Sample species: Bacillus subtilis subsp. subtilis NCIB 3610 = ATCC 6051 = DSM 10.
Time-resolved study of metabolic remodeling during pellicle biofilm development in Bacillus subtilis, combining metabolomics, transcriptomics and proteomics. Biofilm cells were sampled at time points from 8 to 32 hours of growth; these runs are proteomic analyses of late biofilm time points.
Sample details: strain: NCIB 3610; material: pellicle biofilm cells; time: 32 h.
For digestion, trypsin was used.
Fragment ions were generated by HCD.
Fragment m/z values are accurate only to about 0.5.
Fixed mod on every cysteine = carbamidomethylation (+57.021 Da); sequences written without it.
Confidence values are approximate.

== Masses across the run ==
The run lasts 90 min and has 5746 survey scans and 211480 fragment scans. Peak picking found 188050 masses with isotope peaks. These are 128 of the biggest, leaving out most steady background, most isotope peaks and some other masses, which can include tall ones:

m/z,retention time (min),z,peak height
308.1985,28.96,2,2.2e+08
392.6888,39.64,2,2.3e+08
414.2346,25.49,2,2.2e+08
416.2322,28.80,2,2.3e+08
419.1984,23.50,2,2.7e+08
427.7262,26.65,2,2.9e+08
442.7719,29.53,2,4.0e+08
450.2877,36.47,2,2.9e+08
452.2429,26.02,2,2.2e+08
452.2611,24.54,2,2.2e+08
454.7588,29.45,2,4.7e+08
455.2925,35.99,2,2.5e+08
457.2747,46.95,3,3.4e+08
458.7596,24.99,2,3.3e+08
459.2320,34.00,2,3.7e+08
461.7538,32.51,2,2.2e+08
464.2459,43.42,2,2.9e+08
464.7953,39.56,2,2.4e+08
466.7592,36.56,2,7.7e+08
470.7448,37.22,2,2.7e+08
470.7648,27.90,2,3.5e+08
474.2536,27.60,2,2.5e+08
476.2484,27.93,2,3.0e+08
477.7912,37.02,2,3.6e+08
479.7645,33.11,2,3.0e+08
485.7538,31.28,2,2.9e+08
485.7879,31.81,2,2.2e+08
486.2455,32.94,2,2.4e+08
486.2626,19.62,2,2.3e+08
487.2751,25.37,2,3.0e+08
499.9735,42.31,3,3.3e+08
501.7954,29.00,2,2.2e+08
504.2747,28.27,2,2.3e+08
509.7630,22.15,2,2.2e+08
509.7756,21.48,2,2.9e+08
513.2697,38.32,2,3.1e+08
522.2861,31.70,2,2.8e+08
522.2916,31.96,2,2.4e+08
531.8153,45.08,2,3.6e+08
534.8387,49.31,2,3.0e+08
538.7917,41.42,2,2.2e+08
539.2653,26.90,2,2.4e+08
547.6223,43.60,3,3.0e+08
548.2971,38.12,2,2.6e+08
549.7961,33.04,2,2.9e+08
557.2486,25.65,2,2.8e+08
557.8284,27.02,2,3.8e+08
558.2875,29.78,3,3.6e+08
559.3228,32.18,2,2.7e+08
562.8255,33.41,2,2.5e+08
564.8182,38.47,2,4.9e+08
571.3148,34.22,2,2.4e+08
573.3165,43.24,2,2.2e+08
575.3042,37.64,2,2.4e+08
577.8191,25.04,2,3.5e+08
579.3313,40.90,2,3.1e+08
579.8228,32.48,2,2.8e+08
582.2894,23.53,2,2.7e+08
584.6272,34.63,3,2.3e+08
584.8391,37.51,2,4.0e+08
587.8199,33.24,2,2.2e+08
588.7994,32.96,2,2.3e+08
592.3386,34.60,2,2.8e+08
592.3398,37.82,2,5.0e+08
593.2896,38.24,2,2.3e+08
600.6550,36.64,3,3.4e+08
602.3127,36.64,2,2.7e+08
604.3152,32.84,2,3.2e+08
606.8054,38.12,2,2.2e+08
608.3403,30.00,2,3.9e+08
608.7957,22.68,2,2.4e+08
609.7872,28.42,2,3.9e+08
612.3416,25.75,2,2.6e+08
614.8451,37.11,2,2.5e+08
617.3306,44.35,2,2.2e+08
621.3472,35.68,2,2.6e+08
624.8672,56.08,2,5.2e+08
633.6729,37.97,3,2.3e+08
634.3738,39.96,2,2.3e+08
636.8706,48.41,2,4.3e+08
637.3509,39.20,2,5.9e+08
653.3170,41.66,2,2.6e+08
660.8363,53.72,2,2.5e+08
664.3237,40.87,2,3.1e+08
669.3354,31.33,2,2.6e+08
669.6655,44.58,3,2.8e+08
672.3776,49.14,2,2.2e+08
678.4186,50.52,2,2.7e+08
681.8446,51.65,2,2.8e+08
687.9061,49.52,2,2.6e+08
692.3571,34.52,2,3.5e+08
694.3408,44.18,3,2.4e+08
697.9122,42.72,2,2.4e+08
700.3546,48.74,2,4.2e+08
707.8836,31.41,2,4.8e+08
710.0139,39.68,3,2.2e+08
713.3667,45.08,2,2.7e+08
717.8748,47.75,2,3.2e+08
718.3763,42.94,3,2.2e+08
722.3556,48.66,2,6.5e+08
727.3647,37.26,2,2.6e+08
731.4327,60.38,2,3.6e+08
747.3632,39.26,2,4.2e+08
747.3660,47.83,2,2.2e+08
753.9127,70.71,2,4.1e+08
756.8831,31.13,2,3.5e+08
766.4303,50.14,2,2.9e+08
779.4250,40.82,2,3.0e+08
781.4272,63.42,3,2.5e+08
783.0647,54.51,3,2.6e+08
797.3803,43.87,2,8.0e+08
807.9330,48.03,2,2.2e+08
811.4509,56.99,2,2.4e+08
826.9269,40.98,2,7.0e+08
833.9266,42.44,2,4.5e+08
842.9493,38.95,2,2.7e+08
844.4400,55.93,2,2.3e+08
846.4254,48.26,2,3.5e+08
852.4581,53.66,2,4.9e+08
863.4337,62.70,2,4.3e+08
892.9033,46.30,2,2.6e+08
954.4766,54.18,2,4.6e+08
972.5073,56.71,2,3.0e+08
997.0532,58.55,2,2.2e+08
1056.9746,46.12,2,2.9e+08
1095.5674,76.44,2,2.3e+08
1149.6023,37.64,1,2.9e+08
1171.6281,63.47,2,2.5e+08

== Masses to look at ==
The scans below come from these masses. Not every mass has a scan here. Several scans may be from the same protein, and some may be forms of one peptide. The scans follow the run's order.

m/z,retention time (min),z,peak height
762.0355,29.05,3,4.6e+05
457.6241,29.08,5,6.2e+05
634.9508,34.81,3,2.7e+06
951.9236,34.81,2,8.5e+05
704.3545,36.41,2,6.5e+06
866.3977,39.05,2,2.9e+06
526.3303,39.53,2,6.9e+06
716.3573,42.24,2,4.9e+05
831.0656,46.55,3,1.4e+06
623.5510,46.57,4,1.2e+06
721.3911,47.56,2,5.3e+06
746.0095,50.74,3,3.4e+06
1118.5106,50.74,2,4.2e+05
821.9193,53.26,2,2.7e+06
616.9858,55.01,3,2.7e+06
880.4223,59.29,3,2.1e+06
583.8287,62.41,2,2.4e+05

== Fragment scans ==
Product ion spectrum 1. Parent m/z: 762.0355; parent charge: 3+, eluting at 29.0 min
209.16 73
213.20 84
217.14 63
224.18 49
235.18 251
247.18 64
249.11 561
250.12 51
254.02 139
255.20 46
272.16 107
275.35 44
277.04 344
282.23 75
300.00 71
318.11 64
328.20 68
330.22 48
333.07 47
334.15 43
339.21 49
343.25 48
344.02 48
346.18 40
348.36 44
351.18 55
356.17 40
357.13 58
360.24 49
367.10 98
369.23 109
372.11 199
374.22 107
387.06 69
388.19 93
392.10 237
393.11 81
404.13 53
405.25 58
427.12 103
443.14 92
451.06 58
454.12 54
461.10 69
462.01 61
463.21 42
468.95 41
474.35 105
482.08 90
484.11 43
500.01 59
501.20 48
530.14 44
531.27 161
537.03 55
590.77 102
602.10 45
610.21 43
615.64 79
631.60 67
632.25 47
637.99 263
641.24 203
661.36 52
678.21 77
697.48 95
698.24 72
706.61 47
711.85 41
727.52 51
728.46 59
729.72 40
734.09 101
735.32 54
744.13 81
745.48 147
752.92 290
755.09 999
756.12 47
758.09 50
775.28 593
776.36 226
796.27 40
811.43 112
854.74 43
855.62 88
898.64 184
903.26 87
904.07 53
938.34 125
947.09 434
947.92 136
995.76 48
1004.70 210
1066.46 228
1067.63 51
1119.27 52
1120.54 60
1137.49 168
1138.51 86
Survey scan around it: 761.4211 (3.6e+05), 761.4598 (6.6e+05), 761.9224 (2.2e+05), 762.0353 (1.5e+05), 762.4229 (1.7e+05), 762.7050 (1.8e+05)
Sequence: FEDPSSIPHHAYKPFGNGQR
Est. probability: 99%
Source protein: Bifunctional cytochrome P450/NADPH--P450 reductase 2 (cypB, O08336)
Matched peaks: a2 249.11; b2 277.04; y3 360.24; y7²⁺ 388.19; b3 392.10; b3 13C 393.11; y5 531.27; y11²⁺ 637.99; y6 678.21; y13²⁺ or b13²⁺ 755.09; y7 775.28; y14²⁺ 811.43; y16²⁺ 898.64; y17²⁺ 947.09; y18²⁺ 1004.70; y9 1066.46; y9 13C 1067.63; y10 1137.49; y10 13C 1138.51

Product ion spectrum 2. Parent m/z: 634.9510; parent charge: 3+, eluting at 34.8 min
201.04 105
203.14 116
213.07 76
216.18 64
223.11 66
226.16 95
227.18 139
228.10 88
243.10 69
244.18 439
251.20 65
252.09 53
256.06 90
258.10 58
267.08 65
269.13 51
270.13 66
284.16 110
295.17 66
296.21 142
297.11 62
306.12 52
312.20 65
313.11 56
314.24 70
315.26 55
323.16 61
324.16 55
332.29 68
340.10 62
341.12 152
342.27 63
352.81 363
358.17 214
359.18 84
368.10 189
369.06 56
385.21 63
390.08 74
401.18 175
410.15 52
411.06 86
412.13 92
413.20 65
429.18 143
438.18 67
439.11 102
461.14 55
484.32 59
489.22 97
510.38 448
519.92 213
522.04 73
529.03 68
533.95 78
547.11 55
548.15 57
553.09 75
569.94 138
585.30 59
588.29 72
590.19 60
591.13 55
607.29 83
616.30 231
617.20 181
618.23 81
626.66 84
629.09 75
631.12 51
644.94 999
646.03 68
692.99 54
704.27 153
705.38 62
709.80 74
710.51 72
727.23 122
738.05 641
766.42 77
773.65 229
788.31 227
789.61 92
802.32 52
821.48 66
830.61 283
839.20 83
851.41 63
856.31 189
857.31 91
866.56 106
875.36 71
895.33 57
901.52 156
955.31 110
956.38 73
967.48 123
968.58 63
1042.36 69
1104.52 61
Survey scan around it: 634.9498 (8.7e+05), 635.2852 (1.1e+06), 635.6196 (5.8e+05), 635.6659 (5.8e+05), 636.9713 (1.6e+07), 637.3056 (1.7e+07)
Sequence: DQNAWGPDAEDFRPER
Est. probability: 99%
Source protein: Bifunctional cytochrome P450/NADPH--P450 reductase 2 (cypB, O08336)
Matched peaks: a2 216.18; b2-H2O 226.16; b2 244.18; b3-H2O 340.10; b3-NH3 341.12; y5²⁺ 352.81; b3 358.17; y3 401.18; b4-NH3 412.13; b4 429.18; y8²⁺ 510.38; y10-H2O²⁺ 607.29; y10²⁺ 616.30; y11²⁺ 644.94; y5 704.27; y5 13C 705.38; y12²⁺ 738.05; y13²⁺ 773.65; y14²⁺ 830.61; b9 955.31; b9 13C 956.38

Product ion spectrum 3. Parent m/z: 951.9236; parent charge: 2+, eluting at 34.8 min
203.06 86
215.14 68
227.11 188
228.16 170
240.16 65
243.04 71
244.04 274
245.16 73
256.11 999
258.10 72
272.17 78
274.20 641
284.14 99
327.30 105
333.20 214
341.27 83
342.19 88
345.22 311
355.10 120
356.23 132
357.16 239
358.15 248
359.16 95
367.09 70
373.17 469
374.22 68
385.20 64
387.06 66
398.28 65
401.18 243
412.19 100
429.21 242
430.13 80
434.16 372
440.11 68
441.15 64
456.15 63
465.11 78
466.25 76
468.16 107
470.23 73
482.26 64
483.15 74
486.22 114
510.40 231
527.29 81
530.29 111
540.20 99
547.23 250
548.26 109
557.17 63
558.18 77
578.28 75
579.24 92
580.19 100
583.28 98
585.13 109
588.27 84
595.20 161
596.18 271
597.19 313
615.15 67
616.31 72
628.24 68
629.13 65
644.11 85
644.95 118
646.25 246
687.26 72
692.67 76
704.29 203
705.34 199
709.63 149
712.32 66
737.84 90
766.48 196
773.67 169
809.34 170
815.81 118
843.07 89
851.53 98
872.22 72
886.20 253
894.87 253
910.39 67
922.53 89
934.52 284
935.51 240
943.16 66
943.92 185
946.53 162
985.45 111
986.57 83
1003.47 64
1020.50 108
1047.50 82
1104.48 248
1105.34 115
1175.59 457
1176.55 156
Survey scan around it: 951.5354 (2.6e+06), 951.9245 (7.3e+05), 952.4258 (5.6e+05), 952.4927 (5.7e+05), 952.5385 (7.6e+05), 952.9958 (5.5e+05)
The same neutral mass as scan 2, at another charge and at about the same time. Recurring here: that scan's b3, b4, y3, y5, y8²⁺, y10²⁺, y11²⁺ and y12²⁺.
Sequence: DQNAWGPDAEDFRPER
Est. probability: 99%
Source protein: Bifunctional cytochrome P450/NADPH--P450 reductase 2 (cypB, O08336)
Matched peaks: b2-NH3 227.11; b2 244.04; b3 358.15; y3 401.18; b4-NH3 412.19; b4 429.21; b4 13C 430.13; y8²⁺ 510.40; y4 557.17; b5-H2O 597.19; b5 615.15; y10²⁺ 616.31; y11²⁺ 644.95; y5-NH3 687.26; y5 704.29; y12²⁺ 737.84

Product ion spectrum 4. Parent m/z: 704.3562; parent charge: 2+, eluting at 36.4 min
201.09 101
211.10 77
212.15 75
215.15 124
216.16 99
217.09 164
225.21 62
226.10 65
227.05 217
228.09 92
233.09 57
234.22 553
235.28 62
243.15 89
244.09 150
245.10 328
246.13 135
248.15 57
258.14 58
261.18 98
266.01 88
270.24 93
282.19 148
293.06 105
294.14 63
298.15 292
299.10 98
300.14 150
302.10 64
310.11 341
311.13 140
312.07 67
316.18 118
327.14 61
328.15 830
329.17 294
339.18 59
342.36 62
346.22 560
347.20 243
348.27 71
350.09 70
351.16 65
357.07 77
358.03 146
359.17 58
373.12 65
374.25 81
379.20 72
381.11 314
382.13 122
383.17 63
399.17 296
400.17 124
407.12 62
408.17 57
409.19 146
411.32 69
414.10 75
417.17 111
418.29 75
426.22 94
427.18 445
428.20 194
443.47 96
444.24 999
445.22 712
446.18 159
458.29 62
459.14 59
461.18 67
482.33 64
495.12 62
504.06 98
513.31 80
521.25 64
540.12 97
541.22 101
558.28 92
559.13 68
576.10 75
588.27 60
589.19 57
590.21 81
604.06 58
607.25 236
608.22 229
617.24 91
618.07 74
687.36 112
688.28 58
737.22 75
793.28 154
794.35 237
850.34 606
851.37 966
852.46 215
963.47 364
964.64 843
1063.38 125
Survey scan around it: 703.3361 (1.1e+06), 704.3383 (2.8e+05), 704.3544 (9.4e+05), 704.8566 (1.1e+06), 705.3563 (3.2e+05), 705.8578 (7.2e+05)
Sequence: EDTVLGGEYPISK
Est. probability: 99%
Source protein: Bifunctional cytochrome P450/NADPH--P450 reductase 2 (cypB, O08336)
Matched peaks: a2 or y2-NH3 217.09; b2-H2O 227.05; y2 234.22; b2 245.10; b3-H2O 328.15; b3 346.22; a4 417.17; b4-H2O 427.18; y4 444.24; b5-H2O 540.12; b5 558.28; y5 607.25; y7 793.28; y8 850.34; y9 963.47; b9 964.64

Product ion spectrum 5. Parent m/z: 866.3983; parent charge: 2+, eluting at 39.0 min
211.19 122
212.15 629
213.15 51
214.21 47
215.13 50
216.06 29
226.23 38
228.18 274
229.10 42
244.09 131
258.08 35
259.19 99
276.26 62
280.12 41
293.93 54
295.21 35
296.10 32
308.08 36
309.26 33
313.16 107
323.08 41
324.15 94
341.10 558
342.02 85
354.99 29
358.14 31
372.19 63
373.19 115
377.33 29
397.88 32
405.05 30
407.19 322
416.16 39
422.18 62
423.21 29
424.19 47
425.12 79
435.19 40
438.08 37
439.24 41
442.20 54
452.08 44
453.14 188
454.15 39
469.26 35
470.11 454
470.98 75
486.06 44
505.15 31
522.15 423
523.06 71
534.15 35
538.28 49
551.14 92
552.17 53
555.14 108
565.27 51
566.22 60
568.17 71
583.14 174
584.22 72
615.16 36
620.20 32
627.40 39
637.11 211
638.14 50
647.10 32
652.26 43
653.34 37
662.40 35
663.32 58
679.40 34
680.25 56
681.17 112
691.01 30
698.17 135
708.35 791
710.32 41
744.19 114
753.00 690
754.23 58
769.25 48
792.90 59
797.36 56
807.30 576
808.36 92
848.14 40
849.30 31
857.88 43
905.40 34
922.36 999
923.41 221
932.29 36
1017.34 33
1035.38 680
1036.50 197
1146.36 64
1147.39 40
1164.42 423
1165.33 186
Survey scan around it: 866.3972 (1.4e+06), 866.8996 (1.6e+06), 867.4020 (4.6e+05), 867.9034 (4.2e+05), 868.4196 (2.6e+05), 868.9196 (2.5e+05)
Sequence: LNPNEEIDVADDMTR
Est. probability: 99%
Source protein: Bifunctional cytochrome P450/NADPH--P450 reductase 2 (cypB, O08336)
Matched peaks: b2-NH3 211.19; b2 228.18; y2-H2O 258.08; b3-NH3 308.08; y3 407.19; b4-NH3 422.18; b4 439.24; y4-NH3 505.15; y4 522.15; y4 13C 523.06; b5-NH3 551.14; b5 568.17; y5-NH3 620.20; y5 637.11; y5 13C 638.14; b6-NH3 680.25; y6 708.35; y13²⁺ 753.00; y7 807.30; y7 13C 808.36; y8 922.36; y8 13C 923.41; y9 1035.38; y9 13C 1036.50; y10 1164.42; y10 13C 1165.33

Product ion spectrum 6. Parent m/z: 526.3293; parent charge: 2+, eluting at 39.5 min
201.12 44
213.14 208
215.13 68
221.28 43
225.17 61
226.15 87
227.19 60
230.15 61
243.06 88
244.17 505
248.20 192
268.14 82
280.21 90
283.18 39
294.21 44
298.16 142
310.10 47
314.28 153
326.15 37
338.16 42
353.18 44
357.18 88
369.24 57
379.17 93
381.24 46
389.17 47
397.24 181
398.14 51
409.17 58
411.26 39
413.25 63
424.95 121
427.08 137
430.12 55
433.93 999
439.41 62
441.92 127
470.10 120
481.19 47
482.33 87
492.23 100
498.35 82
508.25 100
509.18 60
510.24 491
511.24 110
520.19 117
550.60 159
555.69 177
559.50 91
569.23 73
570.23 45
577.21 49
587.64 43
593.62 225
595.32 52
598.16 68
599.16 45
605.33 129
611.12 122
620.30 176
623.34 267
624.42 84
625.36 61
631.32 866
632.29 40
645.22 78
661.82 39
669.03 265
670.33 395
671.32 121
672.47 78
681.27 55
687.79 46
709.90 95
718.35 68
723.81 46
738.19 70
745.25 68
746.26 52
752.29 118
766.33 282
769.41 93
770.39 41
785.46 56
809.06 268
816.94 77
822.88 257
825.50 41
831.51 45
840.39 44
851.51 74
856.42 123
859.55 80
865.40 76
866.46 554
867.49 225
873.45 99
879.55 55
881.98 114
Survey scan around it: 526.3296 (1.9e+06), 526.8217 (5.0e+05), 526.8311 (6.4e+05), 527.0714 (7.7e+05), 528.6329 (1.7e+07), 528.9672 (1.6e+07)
Sequence: GQPVTVLIPK
Est. probability: 99%
Source protein: Bifunctional cytochrome P450/NADPH--P450 reductase 2 (cypB, O08336)
Matched peaks: y2-H2O 226.15; y2 244.17; b3 283.18; y3 357.18; y8²⁺ 433.93; y4 470.10; y5 569.23; y6 670.33; y6 13C 671.32; y7 769.41; y7 13C 770.39; y8 866.46; y8 13C 867.49

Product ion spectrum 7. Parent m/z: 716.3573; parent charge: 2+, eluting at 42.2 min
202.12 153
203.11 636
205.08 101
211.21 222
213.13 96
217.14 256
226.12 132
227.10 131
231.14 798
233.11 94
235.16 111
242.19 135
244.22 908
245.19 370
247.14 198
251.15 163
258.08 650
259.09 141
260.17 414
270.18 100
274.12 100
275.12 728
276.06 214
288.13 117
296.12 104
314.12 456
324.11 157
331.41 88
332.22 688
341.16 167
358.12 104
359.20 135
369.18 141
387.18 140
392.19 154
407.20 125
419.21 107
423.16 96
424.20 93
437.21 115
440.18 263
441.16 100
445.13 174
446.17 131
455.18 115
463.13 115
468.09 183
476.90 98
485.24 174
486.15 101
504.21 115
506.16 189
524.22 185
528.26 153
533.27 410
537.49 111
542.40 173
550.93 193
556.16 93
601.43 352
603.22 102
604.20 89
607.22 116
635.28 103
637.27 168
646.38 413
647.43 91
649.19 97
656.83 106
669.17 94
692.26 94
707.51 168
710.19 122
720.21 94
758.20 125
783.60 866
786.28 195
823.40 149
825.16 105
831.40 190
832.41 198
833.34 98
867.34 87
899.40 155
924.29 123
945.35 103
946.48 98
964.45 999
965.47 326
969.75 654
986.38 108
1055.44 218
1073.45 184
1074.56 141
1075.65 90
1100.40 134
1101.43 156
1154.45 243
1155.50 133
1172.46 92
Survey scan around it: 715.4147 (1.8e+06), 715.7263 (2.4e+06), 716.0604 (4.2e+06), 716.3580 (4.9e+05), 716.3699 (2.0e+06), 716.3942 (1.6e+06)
Sequence: DSQHPFITSMLR
Est. probability: 90%
Source protein: Bifunctional cytochrome P450/NADPH--P450 reductase 2 (cypB, O08336)
Matched peaks: b2 203.11; y2-H2O 270.18; y2 288.13; b3-NH3 314.12; y3 419.21; a4 440.18; b4 468.09; y4 506.16; y5 607.22; parent-H2O²⁺ 707.51; y6 720.21; y7 867.34; y8 964.45; y8 13C 965.47; y9 1101.43

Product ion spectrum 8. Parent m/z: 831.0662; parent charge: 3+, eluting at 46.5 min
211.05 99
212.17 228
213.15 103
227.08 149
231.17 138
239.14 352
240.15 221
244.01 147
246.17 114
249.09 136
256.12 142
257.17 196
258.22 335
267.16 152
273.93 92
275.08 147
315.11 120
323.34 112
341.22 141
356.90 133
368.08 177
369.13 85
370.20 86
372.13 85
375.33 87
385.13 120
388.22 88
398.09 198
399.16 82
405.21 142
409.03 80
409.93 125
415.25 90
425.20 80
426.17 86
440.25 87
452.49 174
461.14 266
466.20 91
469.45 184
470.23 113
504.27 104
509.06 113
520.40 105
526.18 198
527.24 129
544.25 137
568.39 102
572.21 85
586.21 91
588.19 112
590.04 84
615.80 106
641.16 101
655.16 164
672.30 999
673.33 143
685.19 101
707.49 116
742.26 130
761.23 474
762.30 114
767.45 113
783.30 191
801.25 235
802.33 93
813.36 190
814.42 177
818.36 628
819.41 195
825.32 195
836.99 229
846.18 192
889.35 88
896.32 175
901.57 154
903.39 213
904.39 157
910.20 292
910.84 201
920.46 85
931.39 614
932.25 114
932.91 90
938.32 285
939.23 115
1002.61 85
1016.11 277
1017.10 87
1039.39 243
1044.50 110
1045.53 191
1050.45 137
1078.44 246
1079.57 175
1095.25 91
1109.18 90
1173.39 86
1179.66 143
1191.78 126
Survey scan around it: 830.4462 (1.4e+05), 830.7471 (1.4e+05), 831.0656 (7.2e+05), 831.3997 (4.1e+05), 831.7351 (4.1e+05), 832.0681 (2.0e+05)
Sequence: VREFGGDGLFTSWTHEPNWQK
Est. probability: 99%
Source protein: Bifunctional cytochrome P450/NADPH--P450 reductase 2 (cypB, O08336)
Matched peaks: b2-NH3 239.14; b2 256.12; y2 275.08; b3-NH3 368.08; b3 385.13; y3 461.14; b5-NH3 572.21; y5 672.30; y5 13C 673.33; y11²⁺ 707.49; b7 761.23; b7 13C 762.30; y6-H2O 783.30; y6 801.25; y6 13C 802.33; b8 818.36; b8 13C 819.41; b9 931.39; b9 13C 932.25; y7 938.32; y7 13C 939.23; b18²⁺ 1016.11; y8 1039.39; b10 1078.44; b10 13C 1079.57

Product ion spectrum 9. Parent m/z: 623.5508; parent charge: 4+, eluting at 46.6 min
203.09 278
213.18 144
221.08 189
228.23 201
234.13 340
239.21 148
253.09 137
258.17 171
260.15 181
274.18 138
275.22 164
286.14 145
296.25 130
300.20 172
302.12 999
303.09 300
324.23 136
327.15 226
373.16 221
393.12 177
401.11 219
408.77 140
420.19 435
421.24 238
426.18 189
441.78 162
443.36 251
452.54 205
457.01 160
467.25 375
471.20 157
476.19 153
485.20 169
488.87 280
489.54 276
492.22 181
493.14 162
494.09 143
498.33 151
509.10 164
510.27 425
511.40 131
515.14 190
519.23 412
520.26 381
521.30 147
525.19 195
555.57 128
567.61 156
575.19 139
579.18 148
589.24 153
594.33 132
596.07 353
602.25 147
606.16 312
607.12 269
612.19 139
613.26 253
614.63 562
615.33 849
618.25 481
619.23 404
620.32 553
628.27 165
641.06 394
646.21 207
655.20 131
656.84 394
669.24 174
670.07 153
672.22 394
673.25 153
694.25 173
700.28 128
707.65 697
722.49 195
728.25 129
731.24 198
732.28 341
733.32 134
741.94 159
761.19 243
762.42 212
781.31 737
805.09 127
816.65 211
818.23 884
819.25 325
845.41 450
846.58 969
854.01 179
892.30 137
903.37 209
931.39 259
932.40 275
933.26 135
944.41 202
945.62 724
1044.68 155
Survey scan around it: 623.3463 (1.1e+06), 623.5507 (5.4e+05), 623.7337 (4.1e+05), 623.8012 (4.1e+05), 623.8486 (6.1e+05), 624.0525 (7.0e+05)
Same neutral mass as scan 8, at another charge and at about the same time. Shared peaks include that scan's b8, b9, y2, y5 and y11²⁺.
Sequence: VREFGGDGLFTSWTHEPNWQK
Est. probability: 99%
Source protein: Bifunctional cytochrome P450/NADPH--P450 reductase 2 (cypB, O08336)
Matched peaks: a2 228.23; y2 275.22; y4 575.19; b5 589.24; b6 646.21; y10²⁺ 656.84; y5 672.22; y5 13C 673.25; y11²⁺ 707.65; y12²⁺ 781.31; b8 818.23; b8 13C 819.25; b9 931.39

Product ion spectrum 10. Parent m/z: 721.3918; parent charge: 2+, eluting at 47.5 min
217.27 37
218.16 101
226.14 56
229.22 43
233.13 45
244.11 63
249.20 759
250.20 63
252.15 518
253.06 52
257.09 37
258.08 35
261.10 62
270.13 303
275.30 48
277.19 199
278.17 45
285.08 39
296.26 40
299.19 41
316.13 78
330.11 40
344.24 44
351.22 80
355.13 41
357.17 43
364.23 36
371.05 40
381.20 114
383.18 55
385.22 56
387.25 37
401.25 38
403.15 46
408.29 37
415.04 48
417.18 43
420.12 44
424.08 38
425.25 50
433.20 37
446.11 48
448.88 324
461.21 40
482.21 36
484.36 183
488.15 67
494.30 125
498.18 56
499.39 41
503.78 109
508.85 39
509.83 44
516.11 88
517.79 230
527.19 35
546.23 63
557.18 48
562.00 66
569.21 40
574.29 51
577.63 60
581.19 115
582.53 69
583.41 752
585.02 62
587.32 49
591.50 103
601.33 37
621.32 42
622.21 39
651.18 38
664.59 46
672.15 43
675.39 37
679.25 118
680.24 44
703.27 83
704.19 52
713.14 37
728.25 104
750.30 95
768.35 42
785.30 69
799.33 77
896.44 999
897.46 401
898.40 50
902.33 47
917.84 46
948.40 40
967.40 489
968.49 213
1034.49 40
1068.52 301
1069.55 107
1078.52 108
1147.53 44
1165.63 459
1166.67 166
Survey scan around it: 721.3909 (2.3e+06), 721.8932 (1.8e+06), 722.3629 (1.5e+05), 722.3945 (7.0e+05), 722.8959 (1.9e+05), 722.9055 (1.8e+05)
Sequence: LYPTAPAFSLYAK
Est. probability: 99%
Source protein: Bifunctional cytochrome P450/NADPH--P450 reductase 2 (cypB, O08336)
Matched peaks: y2 218.16; a2 249.20; b2 277.19; y3 381.20; y8²⁺ 448.88; y9²⁺ 484.36; y4 494.30; b5 546.23; y5 581.19; y11²⁺ 583.41; y6 728.25; y7 799.33; y8 896.44; y8 13C 897.46; b9 948.40; y9 967.40; y9 13C 968.49; y10 1068.52; y10 13C 1069.55; y11 1165.63; y11 13C 1166.67

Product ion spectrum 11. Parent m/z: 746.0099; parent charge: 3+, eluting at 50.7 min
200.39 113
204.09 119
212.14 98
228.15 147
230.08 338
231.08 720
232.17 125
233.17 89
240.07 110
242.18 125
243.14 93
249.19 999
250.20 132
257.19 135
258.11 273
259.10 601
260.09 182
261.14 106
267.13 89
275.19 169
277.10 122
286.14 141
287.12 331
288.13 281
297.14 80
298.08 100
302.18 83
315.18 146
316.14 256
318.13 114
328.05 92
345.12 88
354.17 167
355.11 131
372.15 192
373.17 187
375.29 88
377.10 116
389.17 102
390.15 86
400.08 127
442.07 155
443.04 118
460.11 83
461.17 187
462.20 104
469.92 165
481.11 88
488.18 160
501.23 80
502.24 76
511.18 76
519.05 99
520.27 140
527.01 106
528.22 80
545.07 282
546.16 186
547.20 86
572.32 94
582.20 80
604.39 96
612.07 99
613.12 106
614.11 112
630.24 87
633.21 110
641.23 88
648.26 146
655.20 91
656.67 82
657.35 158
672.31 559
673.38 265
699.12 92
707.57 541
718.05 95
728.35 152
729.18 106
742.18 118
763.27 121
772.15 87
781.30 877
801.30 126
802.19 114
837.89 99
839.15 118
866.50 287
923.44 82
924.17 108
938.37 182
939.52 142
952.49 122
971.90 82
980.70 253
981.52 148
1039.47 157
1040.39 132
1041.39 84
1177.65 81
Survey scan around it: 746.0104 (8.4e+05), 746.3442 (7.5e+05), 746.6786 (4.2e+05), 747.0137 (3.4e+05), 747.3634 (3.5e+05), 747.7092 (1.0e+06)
Relative to scan 9, this peptide measures about 255.17 Da lighter. Shared peaks include that scan's y2, y5, y10²⁺, y11²⁺ and y12²⁺.
Sequence: EFGGDGLFTSWTHEPNWQK
Est. probability: 99%
Source protein: Bifunctional cytochrome P450/NADPH--P450 reductase 2 (cypB, O08336)
Matched peaks: y3²⁺ 231.08; a2 249.19; b2-H2O 259.10; y2 275.19; b2 277.10; y3 461.17; b5-H2O 488.18; y8-H2O²⁺ 511.18; y10²⁺ 656.67; y5 672.31; y5 13C 673.38; y11²⁺ 707.57; y12²⁺ 781.30; y6 801.30; y15²⁺ 923.44; y7 938.37; y17²⁺ 980.70; y8 1039.47; y8 13C 1040.39

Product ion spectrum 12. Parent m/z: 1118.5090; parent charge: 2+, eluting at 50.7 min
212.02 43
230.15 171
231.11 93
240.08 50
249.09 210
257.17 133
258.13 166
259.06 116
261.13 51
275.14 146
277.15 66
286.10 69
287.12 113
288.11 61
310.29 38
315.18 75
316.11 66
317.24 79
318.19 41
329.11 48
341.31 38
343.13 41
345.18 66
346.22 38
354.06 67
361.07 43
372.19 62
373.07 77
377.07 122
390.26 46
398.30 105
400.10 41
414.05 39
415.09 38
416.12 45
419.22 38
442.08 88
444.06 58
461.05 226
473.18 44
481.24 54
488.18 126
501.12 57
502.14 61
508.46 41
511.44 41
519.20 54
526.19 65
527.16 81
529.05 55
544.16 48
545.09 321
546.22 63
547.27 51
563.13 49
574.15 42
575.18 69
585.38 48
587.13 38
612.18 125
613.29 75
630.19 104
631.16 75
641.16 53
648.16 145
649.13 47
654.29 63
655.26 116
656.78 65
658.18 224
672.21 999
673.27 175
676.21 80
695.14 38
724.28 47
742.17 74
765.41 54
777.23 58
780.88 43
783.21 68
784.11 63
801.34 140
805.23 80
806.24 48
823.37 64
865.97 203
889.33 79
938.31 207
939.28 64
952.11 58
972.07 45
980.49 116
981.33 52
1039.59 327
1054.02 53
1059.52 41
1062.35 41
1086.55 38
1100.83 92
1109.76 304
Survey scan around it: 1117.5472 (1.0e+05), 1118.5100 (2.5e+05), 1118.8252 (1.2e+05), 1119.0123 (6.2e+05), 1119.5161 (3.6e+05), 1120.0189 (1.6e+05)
Same neutral mass as scan 11, in a different charge state and at about the same time. Shared peaks include that scan's b2, y2, y3, y5, y6, y7, y8 and y17²⁺.
Sequence: EFGGDGLFTSWTHEPNWQK
Est. probability: 99%
Source protein: Bifunctional cytochrome P450/NADPH--P450 reductase 2 (cypB, O08336)
Matched peaks: a2 249.09; y2-H2O 257.17; y2-NH3 258.13; y2 275.14; b2 277.15; b4-H2O 373.07; y3 461.05; b5-H2O 488.18; b6-H2O 545.09; b6-H2O 13C 546.22; b6 563.13; y4 575.18; a7 648.16; y5-H2O 654.29; y5-NH3 655.26; b7-H2O 658.18; y5 672.21; y5 13C 673.27; b7 676.21; y6 801.34; b8-H2O 805.23; b8-H2O 13C 806.24; b8 823.37; y14²⁺ 865.97; y7 938.31; y7 13C 939.28; y17²⁺ 980.49; y8 1039.59; parent-H2O²⁺ 1109.76

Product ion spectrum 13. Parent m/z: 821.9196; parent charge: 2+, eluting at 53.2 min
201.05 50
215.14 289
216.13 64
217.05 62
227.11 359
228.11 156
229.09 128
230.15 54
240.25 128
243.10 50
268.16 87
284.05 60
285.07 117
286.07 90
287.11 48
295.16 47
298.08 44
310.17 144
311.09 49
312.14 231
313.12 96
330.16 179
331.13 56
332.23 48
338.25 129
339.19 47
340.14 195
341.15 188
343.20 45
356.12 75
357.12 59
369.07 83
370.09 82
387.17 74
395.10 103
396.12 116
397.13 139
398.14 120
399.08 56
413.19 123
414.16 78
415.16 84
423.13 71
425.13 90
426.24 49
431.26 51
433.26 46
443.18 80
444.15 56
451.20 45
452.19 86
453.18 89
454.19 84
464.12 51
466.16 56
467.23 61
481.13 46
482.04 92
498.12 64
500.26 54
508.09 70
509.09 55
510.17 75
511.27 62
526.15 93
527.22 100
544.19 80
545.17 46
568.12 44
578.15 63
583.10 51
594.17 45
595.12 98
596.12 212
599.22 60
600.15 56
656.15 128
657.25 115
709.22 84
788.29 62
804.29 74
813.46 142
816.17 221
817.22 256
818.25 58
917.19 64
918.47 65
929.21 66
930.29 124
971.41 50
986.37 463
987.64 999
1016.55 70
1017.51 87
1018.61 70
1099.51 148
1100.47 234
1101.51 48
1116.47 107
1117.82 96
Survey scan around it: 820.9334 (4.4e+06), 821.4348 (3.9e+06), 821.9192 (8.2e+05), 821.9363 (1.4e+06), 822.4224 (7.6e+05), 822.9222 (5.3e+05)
Sequence: LTLDTIGLCGFNYR
Est. probability: 98%
Source protein: Bifunctional cytochrome P450/NADPH--P450 reductase 2 (cypB, O08336) (or a close relative)
Matched peaks: b2 215.14; b3-H2O 310.17; y2 338.25; a4 415.16; b4-H2O 425.13; b4 443.18; y3 452.19; b5-H2O 526.15; b5 544.19; y4 599.22; y5 656.15; y6 816.17; y8 986.37; b9 987.64; y9 1099.51

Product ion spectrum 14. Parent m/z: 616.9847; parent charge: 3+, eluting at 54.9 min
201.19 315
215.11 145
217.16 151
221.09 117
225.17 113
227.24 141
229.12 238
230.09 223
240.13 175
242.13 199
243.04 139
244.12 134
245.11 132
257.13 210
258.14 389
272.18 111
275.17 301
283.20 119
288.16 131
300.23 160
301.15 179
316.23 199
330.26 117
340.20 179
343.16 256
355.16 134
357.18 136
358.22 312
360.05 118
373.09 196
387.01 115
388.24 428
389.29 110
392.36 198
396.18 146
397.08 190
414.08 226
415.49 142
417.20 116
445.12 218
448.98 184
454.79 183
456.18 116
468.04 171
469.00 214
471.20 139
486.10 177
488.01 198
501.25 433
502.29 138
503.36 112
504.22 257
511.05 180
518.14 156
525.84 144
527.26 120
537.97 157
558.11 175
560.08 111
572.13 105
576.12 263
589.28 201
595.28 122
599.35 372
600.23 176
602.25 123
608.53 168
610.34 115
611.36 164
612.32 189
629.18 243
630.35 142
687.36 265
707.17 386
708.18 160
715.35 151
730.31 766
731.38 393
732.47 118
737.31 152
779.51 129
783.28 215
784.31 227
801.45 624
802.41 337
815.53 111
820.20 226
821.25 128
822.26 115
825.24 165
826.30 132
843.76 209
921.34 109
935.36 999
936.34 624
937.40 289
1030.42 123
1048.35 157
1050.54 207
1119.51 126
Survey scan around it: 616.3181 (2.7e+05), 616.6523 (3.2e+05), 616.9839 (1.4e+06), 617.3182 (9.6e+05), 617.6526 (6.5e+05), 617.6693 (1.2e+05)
Sequence: GYHSMMLDIATQLIQK
Est. probability: 99%
Source protein: Bifunctional cytochrome P450/NADPH--P450 reductase 2 (cypB, O08336)
Matched peaks: b2 221.09; y2 275.17; b3 358.22; y3 388.24; y3 13C 389.29; b4 445.12; b8²⁺ 468.04; y4 501.25; y4 13C 502.29; b5-H2O 558.11; b10²⁺ 560.08; b5 576.12; y5 629.18; b6 707.17; b6 13C 708.18; y6 730.31; y7 801.45; y7 13C 802.41; b7 820.20; b7 13C 821.25; b8 935.36; b8 13C 936.34; b9 1048.35; b10 1119.51

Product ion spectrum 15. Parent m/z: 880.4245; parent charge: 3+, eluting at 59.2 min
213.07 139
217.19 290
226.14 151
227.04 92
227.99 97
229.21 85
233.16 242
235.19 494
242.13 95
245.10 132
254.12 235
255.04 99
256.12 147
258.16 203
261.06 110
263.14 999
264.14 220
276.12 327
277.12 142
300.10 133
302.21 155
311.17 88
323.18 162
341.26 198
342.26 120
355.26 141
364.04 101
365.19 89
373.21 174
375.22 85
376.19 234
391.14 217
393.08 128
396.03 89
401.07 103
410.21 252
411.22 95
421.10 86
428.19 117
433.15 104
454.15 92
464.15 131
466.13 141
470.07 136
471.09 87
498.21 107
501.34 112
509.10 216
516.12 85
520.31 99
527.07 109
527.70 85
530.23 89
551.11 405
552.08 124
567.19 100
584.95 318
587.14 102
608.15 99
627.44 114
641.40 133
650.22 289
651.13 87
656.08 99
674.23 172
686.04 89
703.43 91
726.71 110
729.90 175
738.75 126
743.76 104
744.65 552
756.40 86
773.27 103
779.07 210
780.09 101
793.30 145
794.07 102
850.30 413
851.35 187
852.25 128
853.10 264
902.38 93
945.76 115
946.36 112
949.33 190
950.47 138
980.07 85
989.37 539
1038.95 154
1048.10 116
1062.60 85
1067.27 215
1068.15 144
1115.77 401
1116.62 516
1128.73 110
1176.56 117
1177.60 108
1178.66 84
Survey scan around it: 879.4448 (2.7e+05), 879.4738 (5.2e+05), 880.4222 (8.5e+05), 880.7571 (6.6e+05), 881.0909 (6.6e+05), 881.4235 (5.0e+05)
Sequence: FDFPGVSSVFVSGHNLVAEVCDEK
Est. probability: 99%
Source protein: Bifunctional cytochrome P450/NADPH--P450 reductase 2 (cypB, O08336)
Matched peaks: a2 235.19; b2 263.14; y2 276.12; y3 391.14; b3 410.21; b3 13C 411.22; y4 551.11; y4 13C 552.08; y5 650.22; y5 13C 651.13; y12²⁺ 686.04; y7 850.30; y7 13C 851.35; y8 949.33; y8 13C 950.47; y18²⁺ 989.37; y9 1062.60; y21²⁺ 1115.77; y10 1176.56; y10 13C 1177.60

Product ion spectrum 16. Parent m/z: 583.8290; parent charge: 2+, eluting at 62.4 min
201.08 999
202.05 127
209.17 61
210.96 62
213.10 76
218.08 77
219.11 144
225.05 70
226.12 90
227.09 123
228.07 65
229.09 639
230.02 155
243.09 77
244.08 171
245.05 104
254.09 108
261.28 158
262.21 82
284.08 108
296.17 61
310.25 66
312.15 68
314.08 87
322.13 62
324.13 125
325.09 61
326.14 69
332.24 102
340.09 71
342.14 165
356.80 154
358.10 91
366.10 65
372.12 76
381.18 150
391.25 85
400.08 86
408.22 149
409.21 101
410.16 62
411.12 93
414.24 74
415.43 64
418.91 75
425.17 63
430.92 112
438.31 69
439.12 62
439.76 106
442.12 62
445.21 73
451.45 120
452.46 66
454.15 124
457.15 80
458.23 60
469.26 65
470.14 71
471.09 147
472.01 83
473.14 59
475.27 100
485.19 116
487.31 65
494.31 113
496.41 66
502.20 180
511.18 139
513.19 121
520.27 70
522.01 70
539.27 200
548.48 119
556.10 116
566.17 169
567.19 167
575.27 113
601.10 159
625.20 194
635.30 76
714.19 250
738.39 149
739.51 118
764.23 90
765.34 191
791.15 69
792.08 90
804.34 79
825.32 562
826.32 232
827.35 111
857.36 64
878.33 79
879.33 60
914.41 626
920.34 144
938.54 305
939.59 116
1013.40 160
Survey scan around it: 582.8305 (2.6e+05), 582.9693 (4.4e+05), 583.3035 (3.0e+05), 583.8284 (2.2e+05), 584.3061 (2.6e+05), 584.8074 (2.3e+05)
Sequence: DLLSLMLYAK
Est. probability: 99%
Source protein: Bifunctional cytochrome P450/NADPH--P450 reductase 2 (cypB, O08336)
Matched peaks: a2 201.08; y2 218.08; b2 229.09; a3 314.08; b3-H2O 324.13; b3 342.14; y3 381.18; b4-H2O 411.12; y4 494.31; y5 625.20; y6 738.39; y7 825.32; y7 13C 826.32; y8 938.54; y8 13C 939.59

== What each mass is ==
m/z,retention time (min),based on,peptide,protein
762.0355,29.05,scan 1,FEDPSSIPHHAYKPFGNGQR,cypB
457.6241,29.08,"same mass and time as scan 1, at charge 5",FEDPSSIPHHAYKPFGNGQR,cypB
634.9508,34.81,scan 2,DQNAWGPDAEDFRPER,cypB
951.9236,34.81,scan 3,DQNAWGPDAEDFRPER,cypB
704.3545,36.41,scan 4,EDTVLGGEYPISK,cypB
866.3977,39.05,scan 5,LNPNEEIDVADDMTR,cypB
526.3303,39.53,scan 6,GQPVTVLIPK,cypB
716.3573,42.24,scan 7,DSQHPFITSMLR,cypB
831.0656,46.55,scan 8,VREFGGDGLFTSWTHEPNWQK,cypB
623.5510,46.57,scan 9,VREFGGDGLFTSWTHEPNWQK,cypB
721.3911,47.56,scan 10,LYPTAPAFSLYAK,cypB
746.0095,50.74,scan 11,EFGGDGLFTSWTHEPNWQK,cypB
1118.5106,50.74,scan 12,EFGGDGLFTSWTHEPNWQK,cypB
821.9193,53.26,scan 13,LTLDTIGLCGFNYR,cypB (or a close relative)
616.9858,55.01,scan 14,GYHSMMLDIATQLIQK,cypB
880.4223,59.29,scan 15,FDFPGVSSVFVSGHNLVAEVCDEK,cypB
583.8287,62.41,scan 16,DLLSLMLYAK,cypB

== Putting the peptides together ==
- Scans 1, 2, 3, 4, 5, 6, 7, 8, 9, 10, 11, 12, 13, 14, 15 and 16: 13 peptides of Bifunctional cytochrome P450/NADPH--P450 reductase 2 (cypB, O08336). These scans cover residues 44-67, 80-100, 116-131, 135-163, 170-181, 235-244, 327-362 and 366-401 of its 1054 residues. 1 of the peptides could also come from a close relative.